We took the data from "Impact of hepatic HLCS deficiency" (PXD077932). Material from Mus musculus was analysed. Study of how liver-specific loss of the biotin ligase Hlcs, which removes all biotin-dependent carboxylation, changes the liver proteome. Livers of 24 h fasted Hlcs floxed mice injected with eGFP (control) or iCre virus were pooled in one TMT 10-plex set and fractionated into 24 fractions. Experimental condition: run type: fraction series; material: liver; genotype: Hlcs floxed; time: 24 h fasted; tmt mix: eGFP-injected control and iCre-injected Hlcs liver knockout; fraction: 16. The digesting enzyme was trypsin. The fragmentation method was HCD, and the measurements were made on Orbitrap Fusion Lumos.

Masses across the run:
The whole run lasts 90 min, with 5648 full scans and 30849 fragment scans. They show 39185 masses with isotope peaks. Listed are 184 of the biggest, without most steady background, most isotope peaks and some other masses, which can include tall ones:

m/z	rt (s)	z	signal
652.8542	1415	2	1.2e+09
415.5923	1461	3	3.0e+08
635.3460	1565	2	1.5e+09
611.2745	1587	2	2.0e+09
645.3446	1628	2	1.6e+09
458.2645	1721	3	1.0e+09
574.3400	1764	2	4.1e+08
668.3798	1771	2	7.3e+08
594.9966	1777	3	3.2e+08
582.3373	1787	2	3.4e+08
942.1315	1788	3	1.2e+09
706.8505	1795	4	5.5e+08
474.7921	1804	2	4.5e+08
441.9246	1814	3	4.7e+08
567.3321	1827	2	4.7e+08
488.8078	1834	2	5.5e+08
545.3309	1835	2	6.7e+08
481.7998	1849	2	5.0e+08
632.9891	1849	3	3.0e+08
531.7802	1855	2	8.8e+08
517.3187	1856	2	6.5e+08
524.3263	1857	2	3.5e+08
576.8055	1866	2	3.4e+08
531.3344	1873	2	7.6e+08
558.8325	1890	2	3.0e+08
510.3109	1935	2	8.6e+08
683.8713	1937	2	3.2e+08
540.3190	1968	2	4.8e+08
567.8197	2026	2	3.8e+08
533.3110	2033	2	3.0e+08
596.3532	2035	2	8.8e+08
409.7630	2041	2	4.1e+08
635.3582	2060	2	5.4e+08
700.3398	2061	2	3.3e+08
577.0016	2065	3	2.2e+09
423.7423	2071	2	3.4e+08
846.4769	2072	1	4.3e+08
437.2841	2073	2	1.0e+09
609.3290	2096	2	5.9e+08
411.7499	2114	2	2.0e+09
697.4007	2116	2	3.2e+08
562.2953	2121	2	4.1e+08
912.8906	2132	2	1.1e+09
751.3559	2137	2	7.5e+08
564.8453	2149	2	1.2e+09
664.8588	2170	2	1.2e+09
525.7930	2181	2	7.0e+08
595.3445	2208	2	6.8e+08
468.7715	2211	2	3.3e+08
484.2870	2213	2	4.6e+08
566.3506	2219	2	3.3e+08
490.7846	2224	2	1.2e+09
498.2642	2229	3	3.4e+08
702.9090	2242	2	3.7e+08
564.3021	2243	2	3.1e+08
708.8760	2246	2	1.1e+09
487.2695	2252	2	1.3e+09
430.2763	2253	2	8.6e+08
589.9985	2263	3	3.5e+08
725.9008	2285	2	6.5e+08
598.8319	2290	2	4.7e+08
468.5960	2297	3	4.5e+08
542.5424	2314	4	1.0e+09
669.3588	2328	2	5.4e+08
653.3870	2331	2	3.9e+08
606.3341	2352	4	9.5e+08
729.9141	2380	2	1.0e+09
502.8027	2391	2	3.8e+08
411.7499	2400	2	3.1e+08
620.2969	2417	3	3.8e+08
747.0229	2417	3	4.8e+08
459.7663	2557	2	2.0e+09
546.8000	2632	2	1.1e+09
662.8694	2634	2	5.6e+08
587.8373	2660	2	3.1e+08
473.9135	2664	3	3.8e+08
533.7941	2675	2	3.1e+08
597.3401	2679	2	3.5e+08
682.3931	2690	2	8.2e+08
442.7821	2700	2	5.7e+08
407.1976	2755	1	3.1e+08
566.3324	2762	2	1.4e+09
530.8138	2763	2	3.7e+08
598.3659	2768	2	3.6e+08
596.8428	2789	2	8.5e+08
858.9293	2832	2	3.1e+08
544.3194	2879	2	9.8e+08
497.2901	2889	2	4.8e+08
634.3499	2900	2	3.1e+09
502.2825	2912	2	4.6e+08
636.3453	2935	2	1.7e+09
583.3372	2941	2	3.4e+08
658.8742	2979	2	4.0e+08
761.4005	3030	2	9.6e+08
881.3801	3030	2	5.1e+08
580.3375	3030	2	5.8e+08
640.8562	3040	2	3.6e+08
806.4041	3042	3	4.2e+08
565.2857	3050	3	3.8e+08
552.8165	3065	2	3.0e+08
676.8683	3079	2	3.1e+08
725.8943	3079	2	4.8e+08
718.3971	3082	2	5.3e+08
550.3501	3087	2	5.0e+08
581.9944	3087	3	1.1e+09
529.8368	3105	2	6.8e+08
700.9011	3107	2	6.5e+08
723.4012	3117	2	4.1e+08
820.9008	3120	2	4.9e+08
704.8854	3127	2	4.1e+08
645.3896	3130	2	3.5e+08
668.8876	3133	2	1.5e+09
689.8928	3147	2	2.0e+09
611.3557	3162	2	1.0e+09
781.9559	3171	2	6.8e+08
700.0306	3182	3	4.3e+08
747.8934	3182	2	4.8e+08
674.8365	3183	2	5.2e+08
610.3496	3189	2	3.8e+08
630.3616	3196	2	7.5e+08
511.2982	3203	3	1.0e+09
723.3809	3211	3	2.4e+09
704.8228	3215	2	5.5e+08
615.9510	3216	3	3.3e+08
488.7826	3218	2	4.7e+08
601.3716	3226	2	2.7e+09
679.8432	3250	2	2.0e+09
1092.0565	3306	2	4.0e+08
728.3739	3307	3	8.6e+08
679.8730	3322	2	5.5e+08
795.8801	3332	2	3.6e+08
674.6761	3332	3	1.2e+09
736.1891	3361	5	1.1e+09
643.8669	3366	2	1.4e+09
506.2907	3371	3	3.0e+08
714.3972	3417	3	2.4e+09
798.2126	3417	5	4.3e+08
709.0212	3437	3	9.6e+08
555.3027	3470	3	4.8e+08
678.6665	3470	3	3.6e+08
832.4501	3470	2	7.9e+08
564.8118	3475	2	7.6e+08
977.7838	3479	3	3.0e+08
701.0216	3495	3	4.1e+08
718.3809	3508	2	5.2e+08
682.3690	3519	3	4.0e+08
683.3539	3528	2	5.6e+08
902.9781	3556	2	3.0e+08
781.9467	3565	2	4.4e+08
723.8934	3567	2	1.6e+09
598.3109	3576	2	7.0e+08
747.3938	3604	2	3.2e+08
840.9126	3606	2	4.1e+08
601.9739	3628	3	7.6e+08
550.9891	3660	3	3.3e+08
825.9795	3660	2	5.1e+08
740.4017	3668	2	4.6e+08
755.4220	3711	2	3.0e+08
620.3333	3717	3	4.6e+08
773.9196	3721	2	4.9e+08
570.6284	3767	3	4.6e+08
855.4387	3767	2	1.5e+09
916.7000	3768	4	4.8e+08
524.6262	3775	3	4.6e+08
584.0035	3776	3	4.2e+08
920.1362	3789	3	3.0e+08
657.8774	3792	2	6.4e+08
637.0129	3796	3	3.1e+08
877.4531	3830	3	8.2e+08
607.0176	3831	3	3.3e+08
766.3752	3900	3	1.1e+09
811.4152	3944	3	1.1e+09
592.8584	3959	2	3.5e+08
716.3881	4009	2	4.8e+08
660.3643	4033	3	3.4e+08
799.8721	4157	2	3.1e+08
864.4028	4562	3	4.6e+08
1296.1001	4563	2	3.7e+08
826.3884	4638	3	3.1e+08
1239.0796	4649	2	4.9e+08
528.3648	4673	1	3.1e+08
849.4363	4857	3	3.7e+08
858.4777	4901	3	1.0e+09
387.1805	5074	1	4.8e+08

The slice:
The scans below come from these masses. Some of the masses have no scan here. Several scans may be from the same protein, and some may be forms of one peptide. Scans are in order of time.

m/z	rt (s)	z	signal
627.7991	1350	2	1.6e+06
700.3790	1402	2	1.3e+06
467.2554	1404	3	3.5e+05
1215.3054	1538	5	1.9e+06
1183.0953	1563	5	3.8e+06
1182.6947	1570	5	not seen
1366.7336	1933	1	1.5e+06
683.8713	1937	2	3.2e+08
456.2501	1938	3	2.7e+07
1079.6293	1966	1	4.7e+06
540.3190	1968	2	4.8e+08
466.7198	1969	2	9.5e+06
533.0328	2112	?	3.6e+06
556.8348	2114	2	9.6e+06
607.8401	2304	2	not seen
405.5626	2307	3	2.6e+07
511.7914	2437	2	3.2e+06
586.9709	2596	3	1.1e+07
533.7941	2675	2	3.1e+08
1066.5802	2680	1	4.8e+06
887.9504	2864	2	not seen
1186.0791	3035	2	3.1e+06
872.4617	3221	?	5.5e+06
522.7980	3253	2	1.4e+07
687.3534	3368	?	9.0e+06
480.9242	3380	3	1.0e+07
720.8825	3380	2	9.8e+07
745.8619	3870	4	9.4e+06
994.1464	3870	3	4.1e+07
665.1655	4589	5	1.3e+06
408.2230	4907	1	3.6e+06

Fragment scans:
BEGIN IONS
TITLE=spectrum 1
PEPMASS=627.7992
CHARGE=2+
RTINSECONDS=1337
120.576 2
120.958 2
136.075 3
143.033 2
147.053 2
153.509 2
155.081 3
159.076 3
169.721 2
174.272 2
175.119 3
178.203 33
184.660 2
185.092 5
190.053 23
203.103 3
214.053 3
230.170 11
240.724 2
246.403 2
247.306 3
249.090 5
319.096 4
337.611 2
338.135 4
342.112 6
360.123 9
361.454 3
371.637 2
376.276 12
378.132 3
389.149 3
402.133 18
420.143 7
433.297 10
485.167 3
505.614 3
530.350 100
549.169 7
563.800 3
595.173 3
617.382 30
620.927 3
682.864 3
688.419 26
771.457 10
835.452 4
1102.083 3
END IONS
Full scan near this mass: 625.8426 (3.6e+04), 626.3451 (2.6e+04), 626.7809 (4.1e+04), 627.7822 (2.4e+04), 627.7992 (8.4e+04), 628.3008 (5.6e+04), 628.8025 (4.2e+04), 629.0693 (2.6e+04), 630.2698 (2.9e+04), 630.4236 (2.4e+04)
First choice: [+42.0106]-M[+15.9949]ETM[+15.9949]ASPGK[+229.1629] (99%)
From: Importin subunit alpha-7 (Kpna6, O35345)
Interpreted peaks:
376.276 → y1 +K[+229.1629]
433.297 → y2 +G
530.350 → y3 +P
617.382 → y4 +S
688.419 → y5 +A
835.452 → y6 +M[+15.9949]
190.053 → b1 +[+42.0106]-M[+15.9949]
319.096 → b2 +E
420.143 → b3 +T
771.457 → y6-CH4SO
402.133 → b3-H2O
549.169 → b4-H2O
155.081 → int. PG
159.076 → int. AS
185.092 → int. SP
249.090 → int. TM[+15.9949]
360.123 → int. ETM[+15.9949]-H2O
378.132 → int. ETM[+15.9949]
230.170 → whole tag

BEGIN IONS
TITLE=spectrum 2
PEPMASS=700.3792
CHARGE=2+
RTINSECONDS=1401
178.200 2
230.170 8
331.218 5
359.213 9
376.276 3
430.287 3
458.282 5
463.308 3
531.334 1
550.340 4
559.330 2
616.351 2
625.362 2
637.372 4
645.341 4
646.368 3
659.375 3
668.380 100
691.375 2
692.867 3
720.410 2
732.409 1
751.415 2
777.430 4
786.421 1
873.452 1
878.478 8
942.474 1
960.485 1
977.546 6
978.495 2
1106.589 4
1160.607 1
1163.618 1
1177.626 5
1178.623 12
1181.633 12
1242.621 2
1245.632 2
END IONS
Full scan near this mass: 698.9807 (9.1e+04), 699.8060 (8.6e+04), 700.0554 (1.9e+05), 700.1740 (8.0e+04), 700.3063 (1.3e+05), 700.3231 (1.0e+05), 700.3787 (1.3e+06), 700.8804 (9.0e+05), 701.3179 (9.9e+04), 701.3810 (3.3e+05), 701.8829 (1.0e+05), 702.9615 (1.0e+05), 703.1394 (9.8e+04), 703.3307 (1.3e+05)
First choice: [+229.1629]-EVTGM[+15.9949]SSSK[+229.1629] (99%)
From: Translation initiation factor eIF2B subunit delta (Eif2b4, Q61749)
Interpreted peaks:
376.276 → y1 +K[+229.1629]
463.308 → y2 +S
550.340 → y3 +S
637.372 → y4 +S
942.474 → y7 +TGM[+15.9949]
359.213 → b1 +[+229.1629]-E
458.282 → b2 +V
559.330 → b3 +T
616.351 → b4 +G
720.410 → y5-CH4SO
777.430 → y6-CH4SO
878.478 → y7-CH4SO
977.546 → y8-CH4SO
786.421 → b6-CH4SO
873.452 → b7-CH4SO
960.485 → b8-CH4SO
331.218 → a1
430.287 → a2
531.334 → a3
668.380 → prec-CH4SO 2+
691.375 → prec-H2O 2+
230.170 → whole tag

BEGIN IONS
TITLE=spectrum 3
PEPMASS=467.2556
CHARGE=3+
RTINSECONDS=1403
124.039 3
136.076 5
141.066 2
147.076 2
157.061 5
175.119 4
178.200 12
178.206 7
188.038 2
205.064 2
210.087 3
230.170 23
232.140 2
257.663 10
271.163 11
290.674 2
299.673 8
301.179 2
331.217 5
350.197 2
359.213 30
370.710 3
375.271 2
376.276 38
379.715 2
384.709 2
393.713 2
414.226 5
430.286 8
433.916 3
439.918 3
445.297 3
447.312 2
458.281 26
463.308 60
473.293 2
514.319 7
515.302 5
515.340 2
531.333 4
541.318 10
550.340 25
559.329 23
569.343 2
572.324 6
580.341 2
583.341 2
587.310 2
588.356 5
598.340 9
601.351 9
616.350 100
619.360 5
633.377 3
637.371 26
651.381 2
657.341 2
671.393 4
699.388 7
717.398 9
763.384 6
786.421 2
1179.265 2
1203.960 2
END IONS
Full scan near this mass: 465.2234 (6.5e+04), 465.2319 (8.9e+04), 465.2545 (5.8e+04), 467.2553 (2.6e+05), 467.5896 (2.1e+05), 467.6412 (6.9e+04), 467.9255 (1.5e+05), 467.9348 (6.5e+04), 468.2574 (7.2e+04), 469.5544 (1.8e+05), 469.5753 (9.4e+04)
Same neutral mass as scan 2, at another charge and at about the same time. Recurring here: that scan's b1, b2, b3, b4, y1, y2, y3 and y4.
First choice: [+229.1629]-EVTGM[+15.9949]SSSK[+229.1629] (99%)
From: Translation initiation factor eIF2B subunit delta (Eif2b4, Q61749)
Interpreted peaks:
376.276 → y1 +K[+229.1629]
463.308 → y2 +S
550.340 → y3 +S
637.371 → y4 +S
359.213 → b1 +[+229.1629]-E
458.281 → b2 +V
559.329 → b3 +T
616.350 → b4 +G
763.384 → b5 +M[+15.9949]
445.297 → y2-H2O
619.360 → y4-H2O
541.318 → b3-H2O
598.340 → b4-H2O
699.388 → b5-CH4SO
786.421 → b6-CH4SO
331.217 → a1
430.286 → a2
531.333 → a3
588.356 → a4
205.064 → int. GM[+15.9949]
230.170 → whole tag

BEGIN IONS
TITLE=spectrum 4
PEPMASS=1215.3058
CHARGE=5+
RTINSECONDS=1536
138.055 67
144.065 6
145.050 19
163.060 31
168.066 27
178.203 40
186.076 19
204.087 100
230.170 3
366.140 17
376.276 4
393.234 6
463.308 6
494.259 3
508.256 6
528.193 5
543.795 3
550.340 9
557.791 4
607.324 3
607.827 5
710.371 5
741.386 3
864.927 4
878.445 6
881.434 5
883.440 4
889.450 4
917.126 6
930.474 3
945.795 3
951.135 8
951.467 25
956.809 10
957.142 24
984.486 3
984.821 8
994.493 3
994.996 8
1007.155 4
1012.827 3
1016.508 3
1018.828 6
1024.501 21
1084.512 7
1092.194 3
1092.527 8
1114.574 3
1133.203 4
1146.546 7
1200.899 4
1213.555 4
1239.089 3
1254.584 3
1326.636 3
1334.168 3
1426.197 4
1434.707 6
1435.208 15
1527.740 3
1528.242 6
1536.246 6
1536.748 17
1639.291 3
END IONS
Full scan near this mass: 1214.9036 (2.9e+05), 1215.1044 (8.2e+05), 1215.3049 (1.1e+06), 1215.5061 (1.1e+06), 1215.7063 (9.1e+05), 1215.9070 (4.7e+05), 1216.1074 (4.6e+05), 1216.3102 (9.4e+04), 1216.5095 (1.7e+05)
First choice: [+229.1629]-YPHNHHVVNNTLEGNC[+57.0215]SSK[+229.1629] with an N-glycan of about 3406 Da, composition not settled, taking the precursor as the M+1 isotope peak (90%)
From: N-acetylglucosamine-6-sulfatase (Gns, Q8BFR4)
Interpreted peaks:
376.276 → y1 +K[+229.1629]
463.308 → y2 +S
550.340 → y3 +S
710.371 → y4 +C[+57.0215]
881.434 → y6 +GN
393.234 → b1 +[+229.1629]-Y
741.386 → b4 +PHN
878.445 → b5 +H
508.256 → b6 2+ +H
1114.574 → b7 +V
557.791 → b7 2+
607.324 → b8 2+ +V
138.055 → HexNAc fragment oxonium
144.065 → HexNAc fragment oxonium
168.066 → HexNAc-2H2O oxonium
186.076 → HexNAc-H2O oxonium
204.087 → HexNAc oxonium
366.140 → HexHexNAc oxonium
528.193 → Hex2HexNAc oxonium
956.809 → Y1 3+
1024.501 → Y2 3+
1536.246 → Y2 2+
230.170 → whole tag
607.827 → b8 2+ iso1
957.142 → Y1 3+ iso1
1536.748 → Y2 2+ iso1

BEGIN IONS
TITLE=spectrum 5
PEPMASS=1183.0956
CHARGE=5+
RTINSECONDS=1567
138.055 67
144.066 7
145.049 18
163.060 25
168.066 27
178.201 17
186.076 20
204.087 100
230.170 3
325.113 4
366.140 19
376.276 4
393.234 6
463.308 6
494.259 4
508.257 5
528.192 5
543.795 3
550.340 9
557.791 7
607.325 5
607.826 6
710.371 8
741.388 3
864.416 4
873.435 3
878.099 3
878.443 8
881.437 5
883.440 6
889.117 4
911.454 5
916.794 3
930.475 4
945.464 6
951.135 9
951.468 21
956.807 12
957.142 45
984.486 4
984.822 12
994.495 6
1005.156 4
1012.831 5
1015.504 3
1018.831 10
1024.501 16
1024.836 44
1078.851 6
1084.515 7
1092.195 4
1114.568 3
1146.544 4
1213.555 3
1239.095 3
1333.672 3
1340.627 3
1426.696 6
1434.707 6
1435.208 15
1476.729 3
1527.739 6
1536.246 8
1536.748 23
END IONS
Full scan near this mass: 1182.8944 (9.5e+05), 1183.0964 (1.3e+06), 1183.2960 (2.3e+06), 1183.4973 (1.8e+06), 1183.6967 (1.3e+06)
First choice: [+229.1629]-YPHNHHVVNNTLEGNC[+57.0215]SSK[+229.1629] with an N-glycan of about 3244 Da, composition not settled, taking the precursor as the M+2 isotope peak (90%)
From: N-acetylglucosamine-6-sulfatase (Gns, Q8BFR4)
Interpreted peaks:
376.276 → y1 +K[+229.1629]
463.308 → y2 +S
550.340 → y3 +S
710.371 → y4 +C[+57.0215]
881.437 → y6 +GN
393.234 → b1 +[+229.1629]-Y
741.388 → b4 +PHN
878.443 → b5 +H
1015.504 → b6 +H
508.257 → b6 2+
1114.568 → b7 +V
557.791 → b7 2+
607.325 → b8 2+ +V
864.416 → y6-NH3
138.055 → HexNAc fragment oxonium
144.066 → HexNAc fragment oxonium
168.066 → HexNAc-2H2O oxonium
186.076 → HexNAc-H2O oxonium
204.087 → HexNAc oxonium
366.140 → HexHexNAc oxonium
528.192 → Hex2HexNAc oxonium
889.117 → Y0 3+
956.807 → Y1 3+
1024.501 → Y2 3+
1536.246 → Y2 2+
230.170 → whole tag
607.826 → b8 2+ iso1
1024.836 → Y2 3+ iso1
1536.748 → Y2 2+ iso1

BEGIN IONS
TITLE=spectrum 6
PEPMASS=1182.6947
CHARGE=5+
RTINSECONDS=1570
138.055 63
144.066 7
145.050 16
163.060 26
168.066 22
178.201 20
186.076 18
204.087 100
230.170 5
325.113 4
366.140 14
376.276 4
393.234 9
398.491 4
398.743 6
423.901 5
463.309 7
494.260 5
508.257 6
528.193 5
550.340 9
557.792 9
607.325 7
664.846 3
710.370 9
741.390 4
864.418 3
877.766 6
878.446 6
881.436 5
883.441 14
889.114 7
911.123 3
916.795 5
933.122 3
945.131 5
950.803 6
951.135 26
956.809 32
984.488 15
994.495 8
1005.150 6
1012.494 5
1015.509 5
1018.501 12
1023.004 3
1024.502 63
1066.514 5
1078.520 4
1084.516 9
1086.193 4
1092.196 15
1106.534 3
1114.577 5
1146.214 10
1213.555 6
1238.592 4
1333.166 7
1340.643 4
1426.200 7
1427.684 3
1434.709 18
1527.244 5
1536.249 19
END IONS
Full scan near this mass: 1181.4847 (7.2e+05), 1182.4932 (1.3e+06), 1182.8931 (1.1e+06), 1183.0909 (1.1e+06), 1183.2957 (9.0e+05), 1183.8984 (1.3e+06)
First choice: [+229.1629]-YPHNHHVVNNTLEGNC[+57.0215]SSK[+229.1629], glycosylated (about 3244 Da of glycan, composition uncertain) (90%)
From: N-acetylglucosamine-6-sulfatase (Gns, Q8BFR4)
Interpreted peaks:
376.276 → y1 +K[+229.1629]
463.309 → y2 +S
550.340 → y3 +S
710.370 → y4 +C[+57.0215]
881.436 → y6 +GN
393.234 → b1 +[+229.1629]-Y
741.390 → b4 +PHN
878.446 → b5 +H
1015.509 → b6 +H
508.257 → b6 2+
1114.577 → b7 +V
557.792 → b7 2+
607.325 → b8 2+ +V
1106.534 → y8-NH3
138.055 → HexNAc fragment oxonium
144.066 → HexNAc fragment oxonium
168.066 → HexNAc-2H2O oxonium
186.076 → HexNAc-H2O oxonium
204.087 → HexNAc oxonium
366.140 → HexHexNAc oxonium
528.193 → Hex2HexNAc oxonium
889.114 → Y0 3+
956.809 → Y1 3+
1024.502 → Y2 3+
1078.520 → Y3 3+
1333.166 → Y0 2+
1536.249 → Y2 2+
230.170 → whole tag

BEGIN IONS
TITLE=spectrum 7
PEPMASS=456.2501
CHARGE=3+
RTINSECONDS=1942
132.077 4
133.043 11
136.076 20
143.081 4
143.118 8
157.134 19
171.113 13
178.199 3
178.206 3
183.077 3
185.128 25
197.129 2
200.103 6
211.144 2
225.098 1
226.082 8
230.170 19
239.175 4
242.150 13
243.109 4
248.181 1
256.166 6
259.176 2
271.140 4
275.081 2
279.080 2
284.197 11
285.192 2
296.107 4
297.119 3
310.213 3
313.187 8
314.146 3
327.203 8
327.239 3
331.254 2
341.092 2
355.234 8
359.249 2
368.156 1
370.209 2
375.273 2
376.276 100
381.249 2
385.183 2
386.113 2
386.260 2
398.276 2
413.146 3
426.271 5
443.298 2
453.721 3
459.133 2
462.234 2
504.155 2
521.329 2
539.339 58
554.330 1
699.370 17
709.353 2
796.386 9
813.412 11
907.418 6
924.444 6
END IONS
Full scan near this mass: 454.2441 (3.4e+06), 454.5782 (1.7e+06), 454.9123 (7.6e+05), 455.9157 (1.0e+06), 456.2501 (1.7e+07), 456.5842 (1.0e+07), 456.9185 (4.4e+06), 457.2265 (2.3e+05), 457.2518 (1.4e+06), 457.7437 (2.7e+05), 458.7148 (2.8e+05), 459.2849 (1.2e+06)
First choice: IAVAAQNC[+57.0215]YK[+229.1629] (99%)
From: Triosephosphate isomerase (Tpi1, P17751)
Interpreted peaks:
376.276 → y1 +K[+229.1629]
539.339 → y2 +Y
699.370 → y3 +C[+57.0215]
813.412 → y4 +N
185.128 → b2 +IA
284.197 → b3 +V
355.234 → b4 +A
426.271 → b5 +A
554.330 → b6 +Q
359.249 → y1-NH3
521.329 → y2-H2O
796.386 → y4-NH3
924.444 → y5-NH3
157.134 → a2
327.239 → a4
398.276 → a5
143.081 → int. AA
143.118 → int. AV-CO
171.113 → int. AV
200.103 → int. AQ
242.150 → int. AVA
243.109 → int. QN
271.140 → int. AAQ
275.081 → int. NC[+57.0215]
313.187 → int. AVAA
314.146 → int. AQN
370.209 → int. VAAQ
385.183 → int. AAQN
133.043 → immonium C(cam)
136.076 → immonium Y
230.170 → whole tag

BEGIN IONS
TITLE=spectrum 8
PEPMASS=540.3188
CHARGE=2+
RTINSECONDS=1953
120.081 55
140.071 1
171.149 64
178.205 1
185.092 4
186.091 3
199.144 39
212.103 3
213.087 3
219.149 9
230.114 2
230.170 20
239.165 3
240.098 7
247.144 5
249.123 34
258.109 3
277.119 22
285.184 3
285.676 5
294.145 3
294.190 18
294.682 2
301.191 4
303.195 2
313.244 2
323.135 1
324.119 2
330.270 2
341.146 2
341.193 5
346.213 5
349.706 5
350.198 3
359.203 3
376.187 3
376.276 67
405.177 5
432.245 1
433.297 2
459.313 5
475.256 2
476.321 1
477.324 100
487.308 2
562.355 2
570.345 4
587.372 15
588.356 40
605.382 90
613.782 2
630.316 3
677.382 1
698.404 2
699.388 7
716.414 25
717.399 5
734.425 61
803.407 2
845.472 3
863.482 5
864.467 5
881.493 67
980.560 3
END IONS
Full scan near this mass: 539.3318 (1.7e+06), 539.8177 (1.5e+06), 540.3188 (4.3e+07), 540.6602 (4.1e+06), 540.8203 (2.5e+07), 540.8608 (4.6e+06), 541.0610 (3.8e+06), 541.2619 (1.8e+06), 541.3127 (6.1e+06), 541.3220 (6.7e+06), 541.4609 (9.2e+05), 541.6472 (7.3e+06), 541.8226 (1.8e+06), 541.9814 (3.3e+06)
First choice: VVFEQTK[+229.1629] (99%)
From: Triosephosphate isomerase (Tpi1, P17751)
Interpreted peaks:
376.276 → y1 +K[+229.1629]
477.324 → y2 +T
605.382 → y3 +Q
734.425 → y4 +E
881.493 → y5 +F
980.560 → y6 +V
199.144 → b2 +VV
346.213 → b3 +F
475.256 → b4 +E
459.313 → y2-H2O
587.372 → y3-H2O
588.356 → y3-NH3
716.414 → y4-H2O
717.399 → y4-NH3
359.203 → y4-NH3 2+
863.482 → y5-H2O
864.467 → y5-NH3
432.245 → y5-H2O 2+
171.149 → a2
212.103 → int. QT-H2O
219.149 → int. VF-CO
230.114 → int. QT
240.098 → int. EQ-H2O
247.144 → int. VF
249.123 → int. FE-CO
258.109 → int. EQ
277.119 → int. FE
376.187 → int. VFE
405.177 → int. FEQ
120.081 → immonium F
230.170 → whole tag

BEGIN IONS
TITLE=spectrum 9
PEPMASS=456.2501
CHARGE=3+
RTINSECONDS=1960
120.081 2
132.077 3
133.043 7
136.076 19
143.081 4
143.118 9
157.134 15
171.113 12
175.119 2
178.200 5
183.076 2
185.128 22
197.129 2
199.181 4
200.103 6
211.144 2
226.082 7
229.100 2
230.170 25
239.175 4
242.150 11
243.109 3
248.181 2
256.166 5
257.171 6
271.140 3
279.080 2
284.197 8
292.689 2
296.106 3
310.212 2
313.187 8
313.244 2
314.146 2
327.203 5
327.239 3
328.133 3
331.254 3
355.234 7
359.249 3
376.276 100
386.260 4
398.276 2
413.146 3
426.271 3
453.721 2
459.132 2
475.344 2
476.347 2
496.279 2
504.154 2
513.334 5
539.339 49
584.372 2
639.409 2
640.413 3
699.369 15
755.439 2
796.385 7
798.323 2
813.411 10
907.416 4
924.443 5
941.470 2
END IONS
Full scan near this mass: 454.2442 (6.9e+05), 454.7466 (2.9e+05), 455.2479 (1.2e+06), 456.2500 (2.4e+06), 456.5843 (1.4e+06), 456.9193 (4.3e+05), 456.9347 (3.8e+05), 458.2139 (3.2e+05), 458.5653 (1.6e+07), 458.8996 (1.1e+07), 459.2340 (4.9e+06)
Same precursor as scan 7 and at about the same time. Shared peaks include that scan's b2, b3, b4, b5, y1, y2, y3 and y4.
First choice: IAVAAQNC[+57.0215]YK[+229.1629] (99%)
From: Triosephosphate isomerase (Tpi1, P17751)
Interpreted peaks:
376.276 → y1 +K[+229.1629]
539.339 → y2 +Y
699.369 → y3 +C[+57.0215]
813.411 → y4 +N
941.470 → y5 +Q
185.128 → b2 +IA
284.197 → b3 +V
355.234 → b4 +A
426.271 → b5 +A
359.249 → y1-NH3
796.385 → y4-NH3
924.443 → y5-NH3
157.134 → a2
327.239 → a4
398.276 → a5
143.081 → int. AA
143.118 → int. AV-CO
171.113 → int. AV
200.103 → int. AQ
242.150 → int. AVA
243.109 → int. QN
271.140 → int. AAQ
313.187 → int. AVAA
314.146 → int. AQN
133.043 → immonium C(cam)
136.076 → immonium Y
230.170 → whole tag

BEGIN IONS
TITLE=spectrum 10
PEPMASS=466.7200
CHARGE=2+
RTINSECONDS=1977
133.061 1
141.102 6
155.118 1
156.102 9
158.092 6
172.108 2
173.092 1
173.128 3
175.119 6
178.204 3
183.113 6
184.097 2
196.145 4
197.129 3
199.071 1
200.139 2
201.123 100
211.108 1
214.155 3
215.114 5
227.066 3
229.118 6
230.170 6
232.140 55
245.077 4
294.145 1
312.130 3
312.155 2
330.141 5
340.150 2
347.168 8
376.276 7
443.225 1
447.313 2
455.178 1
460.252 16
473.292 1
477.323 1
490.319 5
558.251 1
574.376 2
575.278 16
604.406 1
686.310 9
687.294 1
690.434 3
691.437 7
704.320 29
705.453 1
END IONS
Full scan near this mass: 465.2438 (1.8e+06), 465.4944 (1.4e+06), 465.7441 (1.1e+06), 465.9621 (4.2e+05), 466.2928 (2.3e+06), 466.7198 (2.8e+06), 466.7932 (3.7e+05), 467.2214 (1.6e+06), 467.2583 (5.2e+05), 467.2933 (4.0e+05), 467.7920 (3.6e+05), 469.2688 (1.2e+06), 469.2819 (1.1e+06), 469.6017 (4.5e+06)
First choice: DIEDLDGR (99%)
From: Cytidine monophosphate-N-acetylneuraminic acid hydroxylase (Cmah, Q61419)
Interpreted peaks:
175.119 → y1 +R
232.140 → y2 +G
347.168 → y3 +D
460.252 → y4 +L
575.278 → y5 +D
704.320 → y6 +E
229.118 → b2 +DI
158.092 → y1-NH3
215.114 → y2-NH3
330.141 → y3-NH3
443.225 → y4-NH3
558.251 → y5-NH3
686.310 → y6-H2O
687.294 → y6-NH3
211.108 → b2-H2O
340.150 → b3-H2O
455.178 → b4-H2O
201.123 → a2
227.066 → int. ED-H2O
245.077 → int. ED

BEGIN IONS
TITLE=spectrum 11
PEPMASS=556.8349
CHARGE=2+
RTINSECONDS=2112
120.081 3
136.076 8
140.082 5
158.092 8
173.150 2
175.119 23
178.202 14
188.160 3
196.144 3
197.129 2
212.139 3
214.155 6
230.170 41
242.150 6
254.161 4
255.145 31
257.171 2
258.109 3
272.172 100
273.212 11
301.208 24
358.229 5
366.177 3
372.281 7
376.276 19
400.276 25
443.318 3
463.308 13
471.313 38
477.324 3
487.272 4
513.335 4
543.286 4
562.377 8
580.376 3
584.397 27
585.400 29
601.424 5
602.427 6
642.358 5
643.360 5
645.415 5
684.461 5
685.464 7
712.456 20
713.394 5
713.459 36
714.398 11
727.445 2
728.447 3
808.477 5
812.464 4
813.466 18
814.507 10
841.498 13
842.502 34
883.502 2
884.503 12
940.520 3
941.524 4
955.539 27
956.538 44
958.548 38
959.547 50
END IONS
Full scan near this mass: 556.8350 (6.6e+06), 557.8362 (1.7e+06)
First choice: [+229.1629]-AVALQEPR (99%)
From: La-related protein 4 (Larp4, Q8BWW4)
Interpreted peaks:
175.119 → y1 +R
272.172 → y2 +P
642.358 → y5 +LQE
713.394 → y6 +A
812.464 → y7 +V
301.208 → b1 +[+229.1629]-A
400.276 → b2 +V
471.313 → b3 +A
584.397 → b4 +L
712.456 → b5 +Q
841.498 → b6 +E
158.092 → y1-NH3
254.161 → y2-H2O
255.145 → y2-NH3
273.212 → a1
372.281 → a2
443.318 → a3
684.461 → a5
230.170 → whole tag

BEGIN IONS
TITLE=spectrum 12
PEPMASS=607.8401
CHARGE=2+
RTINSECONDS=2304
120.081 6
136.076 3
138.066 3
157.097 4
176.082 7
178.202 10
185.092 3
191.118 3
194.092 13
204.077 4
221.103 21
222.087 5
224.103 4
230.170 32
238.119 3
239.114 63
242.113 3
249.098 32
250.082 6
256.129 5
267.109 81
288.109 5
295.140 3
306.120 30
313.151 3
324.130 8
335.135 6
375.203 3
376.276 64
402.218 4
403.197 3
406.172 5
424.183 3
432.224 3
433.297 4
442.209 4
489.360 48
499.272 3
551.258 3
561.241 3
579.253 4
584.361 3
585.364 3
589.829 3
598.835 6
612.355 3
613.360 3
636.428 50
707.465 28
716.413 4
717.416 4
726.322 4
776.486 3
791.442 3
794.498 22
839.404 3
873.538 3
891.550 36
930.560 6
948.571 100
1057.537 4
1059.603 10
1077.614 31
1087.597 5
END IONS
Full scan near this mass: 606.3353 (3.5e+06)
First choice: HEGPSAFLK[+229.1629] (99%)
From: Mitochondrial glutamate carrier 1 (Slc25a22, Q9D6M3)
Interpreted peaks:
376.276 → y1 +K[+229.1629]
489.360 → y2 +L
636.428 → y3 +F
707.465 → y4 +A
794.498 → y5 +S
891.550 → y6 +P
948.571 → y7 +G
1077.614 → y8 +E
267.109 → b2 +HE
324.130 → b3 +G
579.253 → b6 +PSA
726.322 → b7 +F
839.404 → b8 +L
776.486 → y5-H2O
873.538 → y6-H2O
930.560 → y7-H2O
1059.603 → y8-H2O
249.098 → b2-H2O
306.120 → b3-H2O
561.241 → b6-H2O
239.114 → a2
551.258 → a6
598.835 → prec-H2O 2+
157.097 → int. PS-CO
185.092 → int. PS
224.103 → int. GPS-H2O
238.119 → int. PSA-H2O
242.113 → int. GPS
256.129 → int. PSA
313.151 → int. GPSA
403.197 → int. PSAF
120.081 → immonium F
230.170 → whole tag

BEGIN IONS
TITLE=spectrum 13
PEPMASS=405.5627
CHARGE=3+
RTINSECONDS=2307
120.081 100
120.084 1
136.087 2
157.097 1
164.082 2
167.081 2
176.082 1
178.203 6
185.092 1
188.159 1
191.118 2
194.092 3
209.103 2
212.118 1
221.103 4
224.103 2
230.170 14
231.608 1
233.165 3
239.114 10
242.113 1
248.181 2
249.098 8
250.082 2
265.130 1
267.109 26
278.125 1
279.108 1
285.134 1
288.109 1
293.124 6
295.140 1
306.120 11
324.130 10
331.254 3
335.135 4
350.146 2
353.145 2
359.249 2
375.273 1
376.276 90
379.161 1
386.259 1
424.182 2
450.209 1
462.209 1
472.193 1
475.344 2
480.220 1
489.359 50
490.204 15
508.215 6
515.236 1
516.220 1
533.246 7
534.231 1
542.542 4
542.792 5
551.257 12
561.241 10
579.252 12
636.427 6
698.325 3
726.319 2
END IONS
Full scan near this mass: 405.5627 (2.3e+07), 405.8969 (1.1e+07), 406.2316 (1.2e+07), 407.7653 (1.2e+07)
The same neutral mass as scan 12, at another charge and at about the same time. The peaks in common include scan 12's b2, b3, b6, b7, y1, y2 and y3.
First choice: HEGPSAFLK[+229.1629] (99%)
From: Mitochondrial glutamate carrier 1 (Slc25a22, Q9D6M3)
Interpreted peaks:
376.276 → y1 +K[+229.1629]
489.359 → y2 +L
636.427 → y3 +F
267.109 → b2 +HE
324.130 → b3 +G
508.215 → b5 +PS
579.252 → b6 +A
726.319 → b7 +F
359.249 → y1-NH3
249.098 → b2-H2O
306.120 → b3-H2O
490.204 → b5-H2O
561.241 → b6-H2O
239.114 → a2
480.220 → a5
551.257 → a6
698.325 → a7
157.097 → int. PS-CO
167.081 → int. PS-H2O
185.092 → int. PS
224.103 → int. GPS-H2O
242.113 → int. GPS
120.081 → immonium F
230.170 → whole tag

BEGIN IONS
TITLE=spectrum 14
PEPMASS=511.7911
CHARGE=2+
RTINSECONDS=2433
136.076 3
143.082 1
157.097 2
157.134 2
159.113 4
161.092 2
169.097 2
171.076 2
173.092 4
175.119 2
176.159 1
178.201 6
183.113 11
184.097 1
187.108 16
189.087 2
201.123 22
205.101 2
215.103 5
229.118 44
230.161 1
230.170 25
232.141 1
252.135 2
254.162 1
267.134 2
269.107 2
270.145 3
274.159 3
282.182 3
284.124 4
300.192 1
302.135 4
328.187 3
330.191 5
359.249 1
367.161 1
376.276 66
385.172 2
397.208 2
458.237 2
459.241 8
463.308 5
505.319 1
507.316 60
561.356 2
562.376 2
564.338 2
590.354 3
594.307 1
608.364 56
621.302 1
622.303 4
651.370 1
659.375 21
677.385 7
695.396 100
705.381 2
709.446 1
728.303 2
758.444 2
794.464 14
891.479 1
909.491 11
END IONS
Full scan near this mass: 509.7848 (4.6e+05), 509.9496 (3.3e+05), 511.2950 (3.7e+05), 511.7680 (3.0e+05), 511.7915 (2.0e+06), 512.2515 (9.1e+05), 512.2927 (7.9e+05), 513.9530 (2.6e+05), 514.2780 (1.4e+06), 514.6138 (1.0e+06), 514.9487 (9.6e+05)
First choice: LDVSTMK[+229.1629] (99%)
From: Cytidine monophosphate-N-acetylneuraminic acid hydroxylase (Cmah, Q61419)
Interpreted peaks:
376.276 → y1 +K[+229.1629]
507.316 → y2 +M
608.364 → y3 +T
695.396 → y4 +S
794.464 → y5 +V
909.491 → y6 +D
229.118 → b2 +LD
328.187 → b3 +V
359.249 → y1-NH3
590.354 → y3-H2O
677.385 → y4-H2O
891.479 → y6-H2O
397.208 → b4-H2O
201.123 → a2
300.192 → a3
159.113 → int. VS-CO
161.092 → int. ST-CO
169.097 → int. VS-H2O
171.076 → int. ST-H2O
187.108 → int. VS
189.087 → int. ST
215.103 → int. DV
284.124 → int. DVS-H2O
302.135 → int. DVS
230.170 → whole tag

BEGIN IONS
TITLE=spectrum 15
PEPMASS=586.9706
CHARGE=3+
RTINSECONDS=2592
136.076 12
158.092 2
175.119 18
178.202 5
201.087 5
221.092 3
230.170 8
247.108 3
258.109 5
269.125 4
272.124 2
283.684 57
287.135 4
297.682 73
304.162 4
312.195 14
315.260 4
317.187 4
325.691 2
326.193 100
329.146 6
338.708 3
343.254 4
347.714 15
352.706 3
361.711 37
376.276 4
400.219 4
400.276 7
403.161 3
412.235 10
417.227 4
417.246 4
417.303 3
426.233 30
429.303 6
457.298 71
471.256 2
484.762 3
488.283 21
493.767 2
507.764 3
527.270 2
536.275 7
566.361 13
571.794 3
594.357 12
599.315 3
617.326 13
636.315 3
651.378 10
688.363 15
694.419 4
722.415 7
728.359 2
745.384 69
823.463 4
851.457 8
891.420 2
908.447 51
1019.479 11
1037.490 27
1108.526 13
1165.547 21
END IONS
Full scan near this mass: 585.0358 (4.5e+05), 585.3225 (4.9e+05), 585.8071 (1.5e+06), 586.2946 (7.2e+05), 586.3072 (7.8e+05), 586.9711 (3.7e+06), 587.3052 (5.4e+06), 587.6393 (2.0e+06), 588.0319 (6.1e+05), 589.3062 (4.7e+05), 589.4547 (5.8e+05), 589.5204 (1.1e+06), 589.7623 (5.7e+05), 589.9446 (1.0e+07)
First choice: [+229.1629]-IGGHGAEYGAEALER (99%)
From: Alpha globin 1 (Hba-a1, Q91VB8)
Interpreted peaks:
175.119 → y1 +R
304.162 → y2 +E
417.246 → y3 +L
488.283 → y4 +A
617.326 → y5 +E
688.363 → y6 +A
745.384 → y7 +G
908.447 → y8 +Y
1037.490 → y9 +E
1108.526 → y10 +A
1165.547 → y11 +G
343.254 → b1 +[+229.1629]-I
400.276 → b2 +G
457.298 → b3 +G
594.357 → b4 +H
297.682 → b4 2+
651.378 → b5 +G
326.193 → b5 2+
722.415 → b6 +A
361.711 → b6 2+
851.457 → b7 +E
426.233 → b7 2+
507.764 → b8 2+ +Y
536.275 → b9 2+ +G
571.794 → b10 2+ +A
636.315 → b11 2+ +E
158.092 → y1-NH3
287.135 → y2-NH3
400.219 → y3-NH3
471.256 → y4-NH3
599.315 → y5-H2O
728.359 → y7-NH3
891.420 → y8-NH3
1019.479 → y9-H2O
317.187 → b5-H2O 2+
352.706 → b6-H2O 2+
417.227 → b7-H2O 2+
527.270 → b9-H2O 2+
315.260 → a1
429.303 → a3
566.361 → a4
694.419 → a6
823.463 → a7
201.087 → int. AE
221.092 → int. YG
258.109 → int. GAE
272.124 → int. AEA
329.146 → int. GAEA
136.076 → immonium Y
230.170 → whole tag

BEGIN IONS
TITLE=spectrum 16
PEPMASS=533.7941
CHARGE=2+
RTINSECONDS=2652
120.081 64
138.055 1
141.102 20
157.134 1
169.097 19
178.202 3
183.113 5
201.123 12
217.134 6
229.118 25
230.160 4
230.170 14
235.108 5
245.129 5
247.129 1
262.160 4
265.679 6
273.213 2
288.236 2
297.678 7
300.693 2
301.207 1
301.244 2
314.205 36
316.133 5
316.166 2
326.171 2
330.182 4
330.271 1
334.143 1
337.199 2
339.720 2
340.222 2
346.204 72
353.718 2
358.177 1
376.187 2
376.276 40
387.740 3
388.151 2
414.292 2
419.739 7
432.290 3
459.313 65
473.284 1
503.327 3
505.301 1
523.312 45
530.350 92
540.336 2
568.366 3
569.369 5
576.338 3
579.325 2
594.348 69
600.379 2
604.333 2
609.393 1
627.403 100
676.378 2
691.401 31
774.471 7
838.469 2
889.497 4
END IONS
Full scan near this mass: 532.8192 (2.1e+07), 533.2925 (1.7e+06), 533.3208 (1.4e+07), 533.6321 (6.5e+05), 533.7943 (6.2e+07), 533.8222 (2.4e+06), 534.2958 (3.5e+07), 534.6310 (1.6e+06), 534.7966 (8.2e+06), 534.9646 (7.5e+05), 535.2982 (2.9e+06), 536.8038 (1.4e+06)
First choice: LDFPAM[+15.9949]K[+229.1629] (99%)
From: Lactoylglutathione lyase (Glo1, Q9CPU0)
Interpreted peaks:
376.276 → y1 +K[+229.1629]
523.312 → y2 +M[+15.9949]
594.348 → y3 +A
691.401 → y4 +P
346.204 → y4 2+
838.469 → y5 +F
419.739 → y5 2+
229.118 → b2 +LD
376.187 → b3 +F
459.313 → y2-CH4SO
505.301 → y2-H2O
530.350 → y3-CH4SO
576.338 → y3-H2O
627.403 → y4-CH4SO
314.205 → y4-CH4SO 2+
774.471 → y5-CH4SO
387.740 → y5-CH4SO 2+
889.497 → y6-CH4SO
358.177 → b3-H2O
201.123 → a2
141.102 → int. PA-CO
169.097 → int. PA
217.134 → int. FP-CO
245.129 → int. FP
316.133 → int. PAM[+15.9949]
316.166 → int. FPA
120.081 → immonium F
230.170 → whole tag

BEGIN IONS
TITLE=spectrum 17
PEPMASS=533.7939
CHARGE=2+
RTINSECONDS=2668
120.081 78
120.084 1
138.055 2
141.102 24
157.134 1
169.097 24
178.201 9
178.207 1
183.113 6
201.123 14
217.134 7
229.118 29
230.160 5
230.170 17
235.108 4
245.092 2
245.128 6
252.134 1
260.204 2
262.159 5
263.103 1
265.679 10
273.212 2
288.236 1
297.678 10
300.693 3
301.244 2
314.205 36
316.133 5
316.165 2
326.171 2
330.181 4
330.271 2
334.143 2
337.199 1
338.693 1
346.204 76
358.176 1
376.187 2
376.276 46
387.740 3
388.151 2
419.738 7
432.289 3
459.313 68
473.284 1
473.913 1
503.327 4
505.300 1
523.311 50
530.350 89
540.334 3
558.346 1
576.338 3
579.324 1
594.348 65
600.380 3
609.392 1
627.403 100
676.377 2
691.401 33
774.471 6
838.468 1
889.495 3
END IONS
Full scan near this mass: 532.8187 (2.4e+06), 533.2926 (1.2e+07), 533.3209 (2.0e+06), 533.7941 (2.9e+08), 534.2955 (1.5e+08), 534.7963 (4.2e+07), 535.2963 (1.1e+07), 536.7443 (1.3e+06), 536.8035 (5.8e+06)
Same precursor as scan 16 and at about the same time. Recurring here: scan 16's b3, y1, y2, y3, y4, y4 2+, y5 and y5 2+.
First choice: LDFPAM[+15.9949]K[+229.1629] (99%)
From: Lactoylglutathione lyase (Glo1, Q9CPU0)
Interpreted peaks:
376.276 → y1 +K[+229.1629]
523.311 → y2 +M[+15.9949]
594.348 → y3 +A
691.401 → y4 +P
346.204 → y4 2+
838.468 → y5 +F
419.738 → y5 2+
229.118 → b2 +LD
376.187 → b3 +F
459.313 → y2-CH4SO
505.300 → y2-H2O
530.350 → y3-CH4SO
576.338 → y3-H2O
627.403 → y4-CH4SO
314.205 → y4-CH4SO 2+
774.471 → y5-CH4SO
387.740 → y5-CH4SO 2+
889.495 → y6-CH4SO
358.176 → b3-H2O
201.123 → a2
141.102 → int. PA-CO
169.097 → int. PA
217.134 → int. FP-CO
235.108 → int. DF-CO
245.128 → int. FP
263.103 → int. DF
316.133 → int. PAM[+15.9949]
316.165 → int. FPA
120.081 → immonium F
230.170 → whole tag

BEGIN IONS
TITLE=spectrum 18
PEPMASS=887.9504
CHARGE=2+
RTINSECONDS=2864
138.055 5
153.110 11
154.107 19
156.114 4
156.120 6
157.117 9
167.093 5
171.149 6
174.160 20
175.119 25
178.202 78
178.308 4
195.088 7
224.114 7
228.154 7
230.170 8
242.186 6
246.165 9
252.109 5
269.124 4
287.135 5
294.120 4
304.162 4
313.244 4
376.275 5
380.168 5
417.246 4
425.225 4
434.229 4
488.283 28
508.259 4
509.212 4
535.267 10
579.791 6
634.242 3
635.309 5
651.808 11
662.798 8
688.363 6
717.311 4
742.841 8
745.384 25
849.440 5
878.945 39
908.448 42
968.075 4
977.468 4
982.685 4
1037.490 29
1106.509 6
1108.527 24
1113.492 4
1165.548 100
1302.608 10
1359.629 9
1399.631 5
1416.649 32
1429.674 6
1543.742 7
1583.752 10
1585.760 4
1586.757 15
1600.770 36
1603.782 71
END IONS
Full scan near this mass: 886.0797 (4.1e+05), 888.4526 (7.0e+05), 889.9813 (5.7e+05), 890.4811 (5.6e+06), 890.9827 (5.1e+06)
First choice: no peptide assigned

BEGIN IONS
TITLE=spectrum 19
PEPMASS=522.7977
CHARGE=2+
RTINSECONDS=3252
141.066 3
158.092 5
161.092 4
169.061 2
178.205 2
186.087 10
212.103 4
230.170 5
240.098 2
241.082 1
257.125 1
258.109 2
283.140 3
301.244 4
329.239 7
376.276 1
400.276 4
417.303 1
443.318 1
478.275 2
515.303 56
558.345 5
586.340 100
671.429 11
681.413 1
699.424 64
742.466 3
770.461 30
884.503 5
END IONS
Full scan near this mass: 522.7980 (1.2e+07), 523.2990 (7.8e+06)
First choice: [+229.1629]-VADALANAA (99%)
From: Alpha globin 1 (Hba-a1, Q91VB8)
Interpreted peaks:
161.092 → y2 +AA
329.239 → b1 +[+229.1629]-V
400.276 → b2 +A
515.303 → b3 +D
586.340 → b4 +A
699.424 → b5 +L
770.461 → b6 +A
884.503 → b7 +N
257.125 → y3-H2O
258.109 → y3-NH3
681.413 → b5-H2O
301.244 → a1
558.345 → a4
671.429 → a5
742.466 → a6
158.092 → int. AN-CO
186.087 → int. AN
230.170 → whole tag

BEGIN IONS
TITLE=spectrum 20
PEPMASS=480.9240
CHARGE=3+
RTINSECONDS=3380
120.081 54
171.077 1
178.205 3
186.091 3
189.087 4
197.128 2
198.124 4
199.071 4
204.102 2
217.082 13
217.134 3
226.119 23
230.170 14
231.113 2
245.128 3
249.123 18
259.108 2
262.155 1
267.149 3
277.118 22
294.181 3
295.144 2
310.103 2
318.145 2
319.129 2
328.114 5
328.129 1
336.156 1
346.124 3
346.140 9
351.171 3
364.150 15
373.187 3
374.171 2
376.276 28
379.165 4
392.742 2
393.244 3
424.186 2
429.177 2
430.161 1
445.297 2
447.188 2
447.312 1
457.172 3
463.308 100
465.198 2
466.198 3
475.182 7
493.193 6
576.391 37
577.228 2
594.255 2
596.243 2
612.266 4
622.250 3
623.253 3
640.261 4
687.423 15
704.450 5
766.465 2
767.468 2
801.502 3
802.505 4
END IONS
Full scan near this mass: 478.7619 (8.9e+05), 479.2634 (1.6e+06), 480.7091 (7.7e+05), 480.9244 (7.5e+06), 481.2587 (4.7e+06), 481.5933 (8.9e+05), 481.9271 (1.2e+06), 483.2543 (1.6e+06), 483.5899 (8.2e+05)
First choice: FESEFPQISK[+229.1629] (99%)
From: Histidine-rich glycoprotein (Hrg, Q9ESB3)
Interpreted peaks:
376.276 → y1 +K[+229.1629]
463.308 → y2 +S
576.391 → y3 +I
704.450 → y4 +Q
801.502 → y5 +P
277.118 → b2 +FE
364.150 → b3 +S
493.193 → b4 +E
640.261 → b5 +F
445.297 → y2-H2O
687.423 → y4-NH3
392.742 → y5-NH3 2+
259.108 → b2-H2O
346.140 → b3-H2O
475.182 → b4-H2O
622.250 → b5-H2O
249.123 → a2
336.156 → a3
465.198 → a4
612.266 → a5
189.087 → int. ES-CO
198.124 → int. PQ-CO
199.071 → int. ES-H2O
217.082 → int. ES
217.134 → int. FP-CO
226.119 → int. PQ
245.128 → int. FP
328.114 → int. ESE-H2O
346.124 → int. ESE
373.187 → int. FPQ
374.171 → int. EFP
120.081 → immonium F
230.170 → whole tag

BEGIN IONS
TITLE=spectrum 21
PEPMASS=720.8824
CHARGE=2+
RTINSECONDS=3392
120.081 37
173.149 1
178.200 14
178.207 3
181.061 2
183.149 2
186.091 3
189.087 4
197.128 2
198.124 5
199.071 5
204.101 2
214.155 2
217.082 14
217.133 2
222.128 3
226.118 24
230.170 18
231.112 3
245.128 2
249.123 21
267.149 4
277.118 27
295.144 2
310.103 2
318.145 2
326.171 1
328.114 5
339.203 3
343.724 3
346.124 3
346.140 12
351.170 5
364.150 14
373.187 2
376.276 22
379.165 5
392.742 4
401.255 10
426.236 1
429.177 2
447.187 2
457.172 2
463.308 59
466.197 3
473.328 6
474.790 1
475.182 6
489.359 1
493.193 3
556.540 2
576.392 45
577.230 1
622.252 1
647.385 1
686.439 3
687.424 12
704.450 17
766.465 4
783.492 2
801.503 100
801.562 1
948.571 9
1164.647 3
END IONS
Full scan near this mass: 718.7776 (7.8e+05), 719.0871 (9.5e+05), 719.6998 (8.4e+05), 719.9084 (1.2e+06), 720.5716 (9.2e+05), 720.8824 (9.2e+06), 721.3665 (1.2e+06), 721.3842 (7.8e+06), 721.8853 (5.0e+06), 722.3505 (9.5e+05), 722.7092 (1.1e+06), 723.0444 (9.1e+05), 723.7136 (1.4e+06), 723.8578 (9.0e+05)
The same neutral mass as scan 20, at another charge and at about the same time. Recurring here: that scan's b2, b3, b4, y1, y2, y3, y4 and y5.
First choice: FESEFPQISK[+229.1629] (99%)
From: Histidine-rich glycoprotein (Hrg, Q9ESB3)
Interpreted peaks:
376.276 → y1 +K[+229.1629]
463.308 → y2 +S
576.392 → y3 +I
704.450 → y4 +Q
801.503 → y5 +P
401.255 → y5 2+
948.571 → y6 +F
474.790 → y6 2+
1164.647 → y8 +SE
277.118 → b2 +FE
364.150 → b3 +S
493.193 → b4 +E
686.439 → y4-H2O
687.424 → y4-NH3
783.492 → y5-H2O
392.742 → y5-NH3 2+
346.140 → b3-H2O
475.182 → b4-H2O
622.252 → b5-H2O
249.123 → a2
189.087 → int. ES-CO
198.124 → int. PQ-CO
199.071 → int. ES-H2O
217.082 → int. ES
217.133 → int. FP-CO
226.118 → int. PQ
245.128 → int. FP
328.114 → int. ESE-H2O
339.203 → int. PQI
346.124 → int. ESE
373.187 → int. FPQ
426.236 → int. PQIS
120.081 → immonium F
230.170 → whole tag

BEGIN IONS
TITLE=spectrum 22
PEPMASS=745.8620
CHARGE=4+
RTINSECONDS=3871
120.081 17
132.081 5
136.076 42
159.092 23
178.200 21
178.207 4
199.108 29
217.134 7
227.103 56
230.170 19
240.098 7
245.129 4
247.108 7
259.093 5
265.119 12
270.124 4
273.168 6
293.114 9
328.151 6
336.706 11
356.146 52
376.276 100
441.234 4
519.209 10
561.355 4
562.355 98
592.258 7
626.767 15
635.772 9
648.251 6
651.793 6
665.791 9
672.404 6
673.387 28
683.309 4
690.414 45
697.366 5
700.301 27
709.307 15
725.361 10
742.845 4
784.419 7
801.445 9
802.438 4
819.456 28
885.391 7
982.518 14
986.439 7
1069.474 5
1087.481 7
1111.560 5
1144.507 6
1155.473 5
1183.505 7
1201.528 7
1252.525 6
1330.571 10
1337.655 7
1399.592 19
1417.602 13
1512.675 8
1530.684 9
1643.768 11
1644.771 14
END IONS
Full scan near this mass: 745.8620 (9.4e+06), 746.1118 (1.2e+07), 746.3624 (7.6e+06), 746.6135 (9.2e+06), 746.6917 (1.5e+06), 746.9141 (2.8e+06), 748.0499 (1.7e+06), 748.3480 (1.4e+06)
First choice: FPTLEHC[+57.0215]TTGGESLLPEEYEQWK[+229.1629] (99%)
From: Acyl-coenzyme A synthetase ACSM1, mitochondrial (Acsm1, Q91VA0)
Interpreted peaks:
376.276 → y1 +K[+229.1629]
562.355 → y2 +W
690.414 → y3 +Q
819.456 → y4 +E
982.518 → y5 +Y
1111.560 → y6 +E
1337.655 → y8 +PE
245.129 → b2 +FP
725.361 → b6
885.391 → b7 +C[+57.0215]
986.439 → b8 +T
1087.481 → b9 +T
1144.507 → b10 +G
1201.528 → b11 +G
1330.571 → b12 +E
665.791 → b12 2+
1417.602 → b13 +S
709.307 → b13 2+
1530.684 → b14 +L
1643.768 → b15 +L
273.168 → y2-NH3 2+
672.404 → y3-H2O
673.387 → y3-NH3
801.445 → y4-H2O
1069.474 → b9-H2O
592.258 → b11-H2O 2+
1399.592 → b13-H2O
700.301 → b13-H2O 2+
1512.675 → b14-H2O
217.134 → a2
697.366 → a6
199.108 → int. PT
227.103 → int. PE
259.093 → int. EE
265.119 → int. EY-CO
293.114 → int. EY
356.146 → int. PEE
441.234 → int. PTLE
519.209 → int. PEEY
648.251 → int. PEEYE
120.081 → immonium F
136.076 → immonium Y
159.092 → immonium W
230.170 → whole tag
1644.771 → b15 iso1

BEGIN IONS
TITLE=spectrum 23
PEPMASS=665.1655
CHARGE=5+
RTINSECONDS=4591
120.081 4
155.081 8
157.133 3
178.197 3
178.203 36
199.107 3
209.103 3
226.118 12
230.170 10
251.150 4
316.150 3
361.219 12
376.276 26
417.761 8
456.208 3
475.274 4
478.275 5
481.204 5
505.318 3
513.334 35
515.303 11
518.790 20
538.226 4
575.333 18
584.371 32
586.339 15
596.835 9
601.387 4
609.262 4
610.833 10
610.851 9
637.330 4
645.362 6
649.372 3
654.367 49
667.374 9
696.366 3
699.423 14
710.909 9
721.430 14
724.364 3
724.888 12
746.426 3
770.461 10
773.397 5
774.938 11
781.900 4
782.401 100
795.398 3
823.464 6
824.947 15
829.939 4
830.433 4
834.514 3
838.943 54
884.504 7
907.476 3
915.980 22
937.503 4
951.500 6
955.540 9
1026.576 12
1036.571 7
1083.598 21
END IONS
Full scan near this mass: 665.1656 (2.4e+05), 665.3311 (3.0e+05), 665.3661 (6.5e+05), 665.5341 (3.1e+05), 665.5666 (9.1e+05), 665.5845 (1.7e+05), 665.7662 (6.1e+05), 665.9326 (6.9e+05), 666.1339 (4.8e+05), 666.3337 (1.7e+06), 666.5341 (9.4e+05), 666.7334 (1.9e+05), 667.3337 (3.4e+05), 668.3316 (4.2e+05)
Compared with scan 19, this peptide measures about 2277.21 Da heavier. The peaks in common include scan 19's b3, b4, b5, b6 and b7.
First choice: [+229.1629]-VADALANAAGHLDDLPGALSALSDLHAHK[+229.1629] (99%)
From: Alpha globin 1 (Hba-a1, Q91VB8)
Interpreted peaks:
376.276 → y1 +K[+229.1629]
513.334 → y2 +H
584.371 → y3 +A
721.430 → y4 +H
361.219 → y4 2+
834.514 → y5 +L
417.761 → y5 2+
475.274 → y6 2+ +D
1036.571 → y7 +S
518.790 → y7 2+
575.333 → y8 2+ +L
610.851 → y9 2+ +A
654.367 → y10 2+ +S
710.909 → y11 2+ +L
746.426 → y12 2+ +A
774.938 → y13 2+ +G
823.464 → y14 2+ +P
515.303 → b3 +[+229.1629]-VAD
586.339 → b4 +A
699.423 → b5 +L
770.461 → b6 +A
884.504 → b7 +N
955.540 → b8 +A
1026.576 → b9 +A
1083.598 → b10 +G
610.833 → b11 2+ +H
667.374 → b12 2+ +L
724.888 → b13 2+ +D
782.401 → b14 2+ +D
838.943 → b15 2+ +L
915.980 → b17 2+ +PG
951.500 → b18 2+ +A
645.362 → y10-H2O 2+
773.397 → b14-H2O 2+
829.939 → b15-H2O 2+
830.433 → b15-NH3 2+
155.081 → int. PG
209.103 → int. HA
226.118 → int. PGA
251.150 → int. HL
316.150 → int. LSD
481.204 → int. HLDD
230.170 → whole tag

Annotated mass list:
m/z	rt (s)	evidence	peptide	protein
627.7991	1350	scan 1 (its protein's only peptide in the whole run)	[+42.0106]-M[+15.9949]ETM[+15.9949]ASPGK[+229.1629]	Kpna6 (rests on one peptide)
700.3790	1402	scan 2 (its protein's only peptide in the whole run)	[+229.1629]-EVTGM[+15.9949]SSSK[+229.1629]	Eif2b4 (rests on one peptide)
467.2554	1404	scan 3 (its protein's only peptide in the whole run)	[+229.1629]-EVTGM[+15.9949]SSSK[+229.1629]	Eif2b4 (rests on one peptide)
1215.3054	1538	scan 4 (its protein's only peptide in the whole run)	[+229.1629]-YPHNHHVVNNTLEGNC[+57.0215]SSK[+229.1629] with an N-glycan of about 3406 Da, composition not settled, taking the precursor as the M+1 isotope peak	Gns (rests on one peptide)
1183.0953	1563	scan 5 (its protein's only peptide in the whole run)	[+229.1629]-YPHNHHVVNNTLEGNC[+57.0215]SSK[+229.1629] carrying about 3244 Da of N-glycan of unsettled composition, taking the precursor as the M+2 isotope peak	Gns (rests on one peptide)
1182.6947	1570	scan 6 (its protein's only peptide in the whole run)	[+229.1629]-YPHNHHVVNNTLEGNC[+57.0215]SSK[+229.1629] with an N-glycan of about 3244 Da, composition not settled	Gns (rests on one peptide)
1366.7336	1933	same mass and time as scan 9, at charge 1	IAVAAQNC[+57.0215]YK[+229.1629]	Tpi1
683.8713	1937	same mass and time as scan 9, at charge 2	IAVAAQNC[+57.0215]YK[+229.1629]	Tpi1
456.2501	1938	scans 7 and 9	IAVAAQNC[+57.0215]YK[+229.1629]	Tpi1
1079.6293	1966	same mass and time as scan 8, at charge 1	VVFEQTK[+229.1629]	Tpi1
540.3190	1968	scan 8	VVFEQTK[+229.1629]	Tpi1
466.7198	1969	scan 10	DIEDLDGR	Cmah
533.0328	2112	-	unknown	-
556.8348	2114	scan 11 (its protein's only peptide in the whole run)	[+229.1629]-AVALQEPR	Larp4 (rests on one peptide)
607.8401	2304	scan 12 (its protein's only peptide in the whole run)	HEGPSAFLK[+229.1629]	Slc25a22 (rests on one peptide)
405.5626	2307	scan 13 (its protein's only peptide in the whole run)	HEGPSAFLK[+229.1629]	Slc25a22 (rests on one peptide)
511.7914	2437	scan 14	LDVSTMK[+229.1629]	Cmah
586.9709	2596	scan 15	[+229.1629]-IGGHGAEYGAEALER	Hba-a1
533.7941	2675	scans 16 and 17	LDFPAM[+15.9949]K[+229.1629]	Glo1
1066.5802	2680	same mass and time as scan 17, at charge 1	LDFPAM[+15.9949]K[+229.1629]	Glo1
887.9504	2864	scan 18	unknown	-
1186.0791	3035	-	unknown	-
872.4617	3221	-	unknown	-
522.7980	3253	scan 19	[+229.1629]-VADALANAA	Hba-a1
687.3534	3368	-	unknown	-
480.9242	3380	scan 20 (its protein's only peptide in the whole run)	FESEFPQISK[+229.1629]	Hrg (rests on one peptide)
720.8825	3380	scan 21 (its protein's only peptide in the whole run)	FESEFPQISK[+229.1629]	Hrg (rests on one peptide)
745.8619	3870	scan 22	FPTLEHC[+57.0215]TTGGESLLPEEYEQWK[+229.1629]	Acsm1
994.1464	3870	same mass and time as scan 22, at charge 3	FPTLEHC[+57.0215]TTGGESLLPEEYEQWK[+229.1629]	Acsm1
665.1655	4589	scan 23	[+229.1629]-VADALANAAGHLDDLPGALSALSDLHAHK[+229.1629]	Hba-a1
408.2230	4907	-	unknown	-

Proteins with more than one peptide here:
- Scans 7, 8 and 9: 2 peptides of Triosephosphate isomerase (Tpi1, P17751). These scans cover residues 60-69 and 143-149 of its 249 residues.
- Scans 10 and 14: 2 peptides of Cytidine monophosphate-N-acetylneuraminic acid hydroxylase (Cmah, Q61419). These scans cover residues 64-71 and 82-88 of its 577 residues.
- Scans 15, 19 and 23: 3 peptides of Alpha globin 1 (Hba-a1, Q91VB8). These scans cover residues 18-32 and 63-91 of its 142 residues.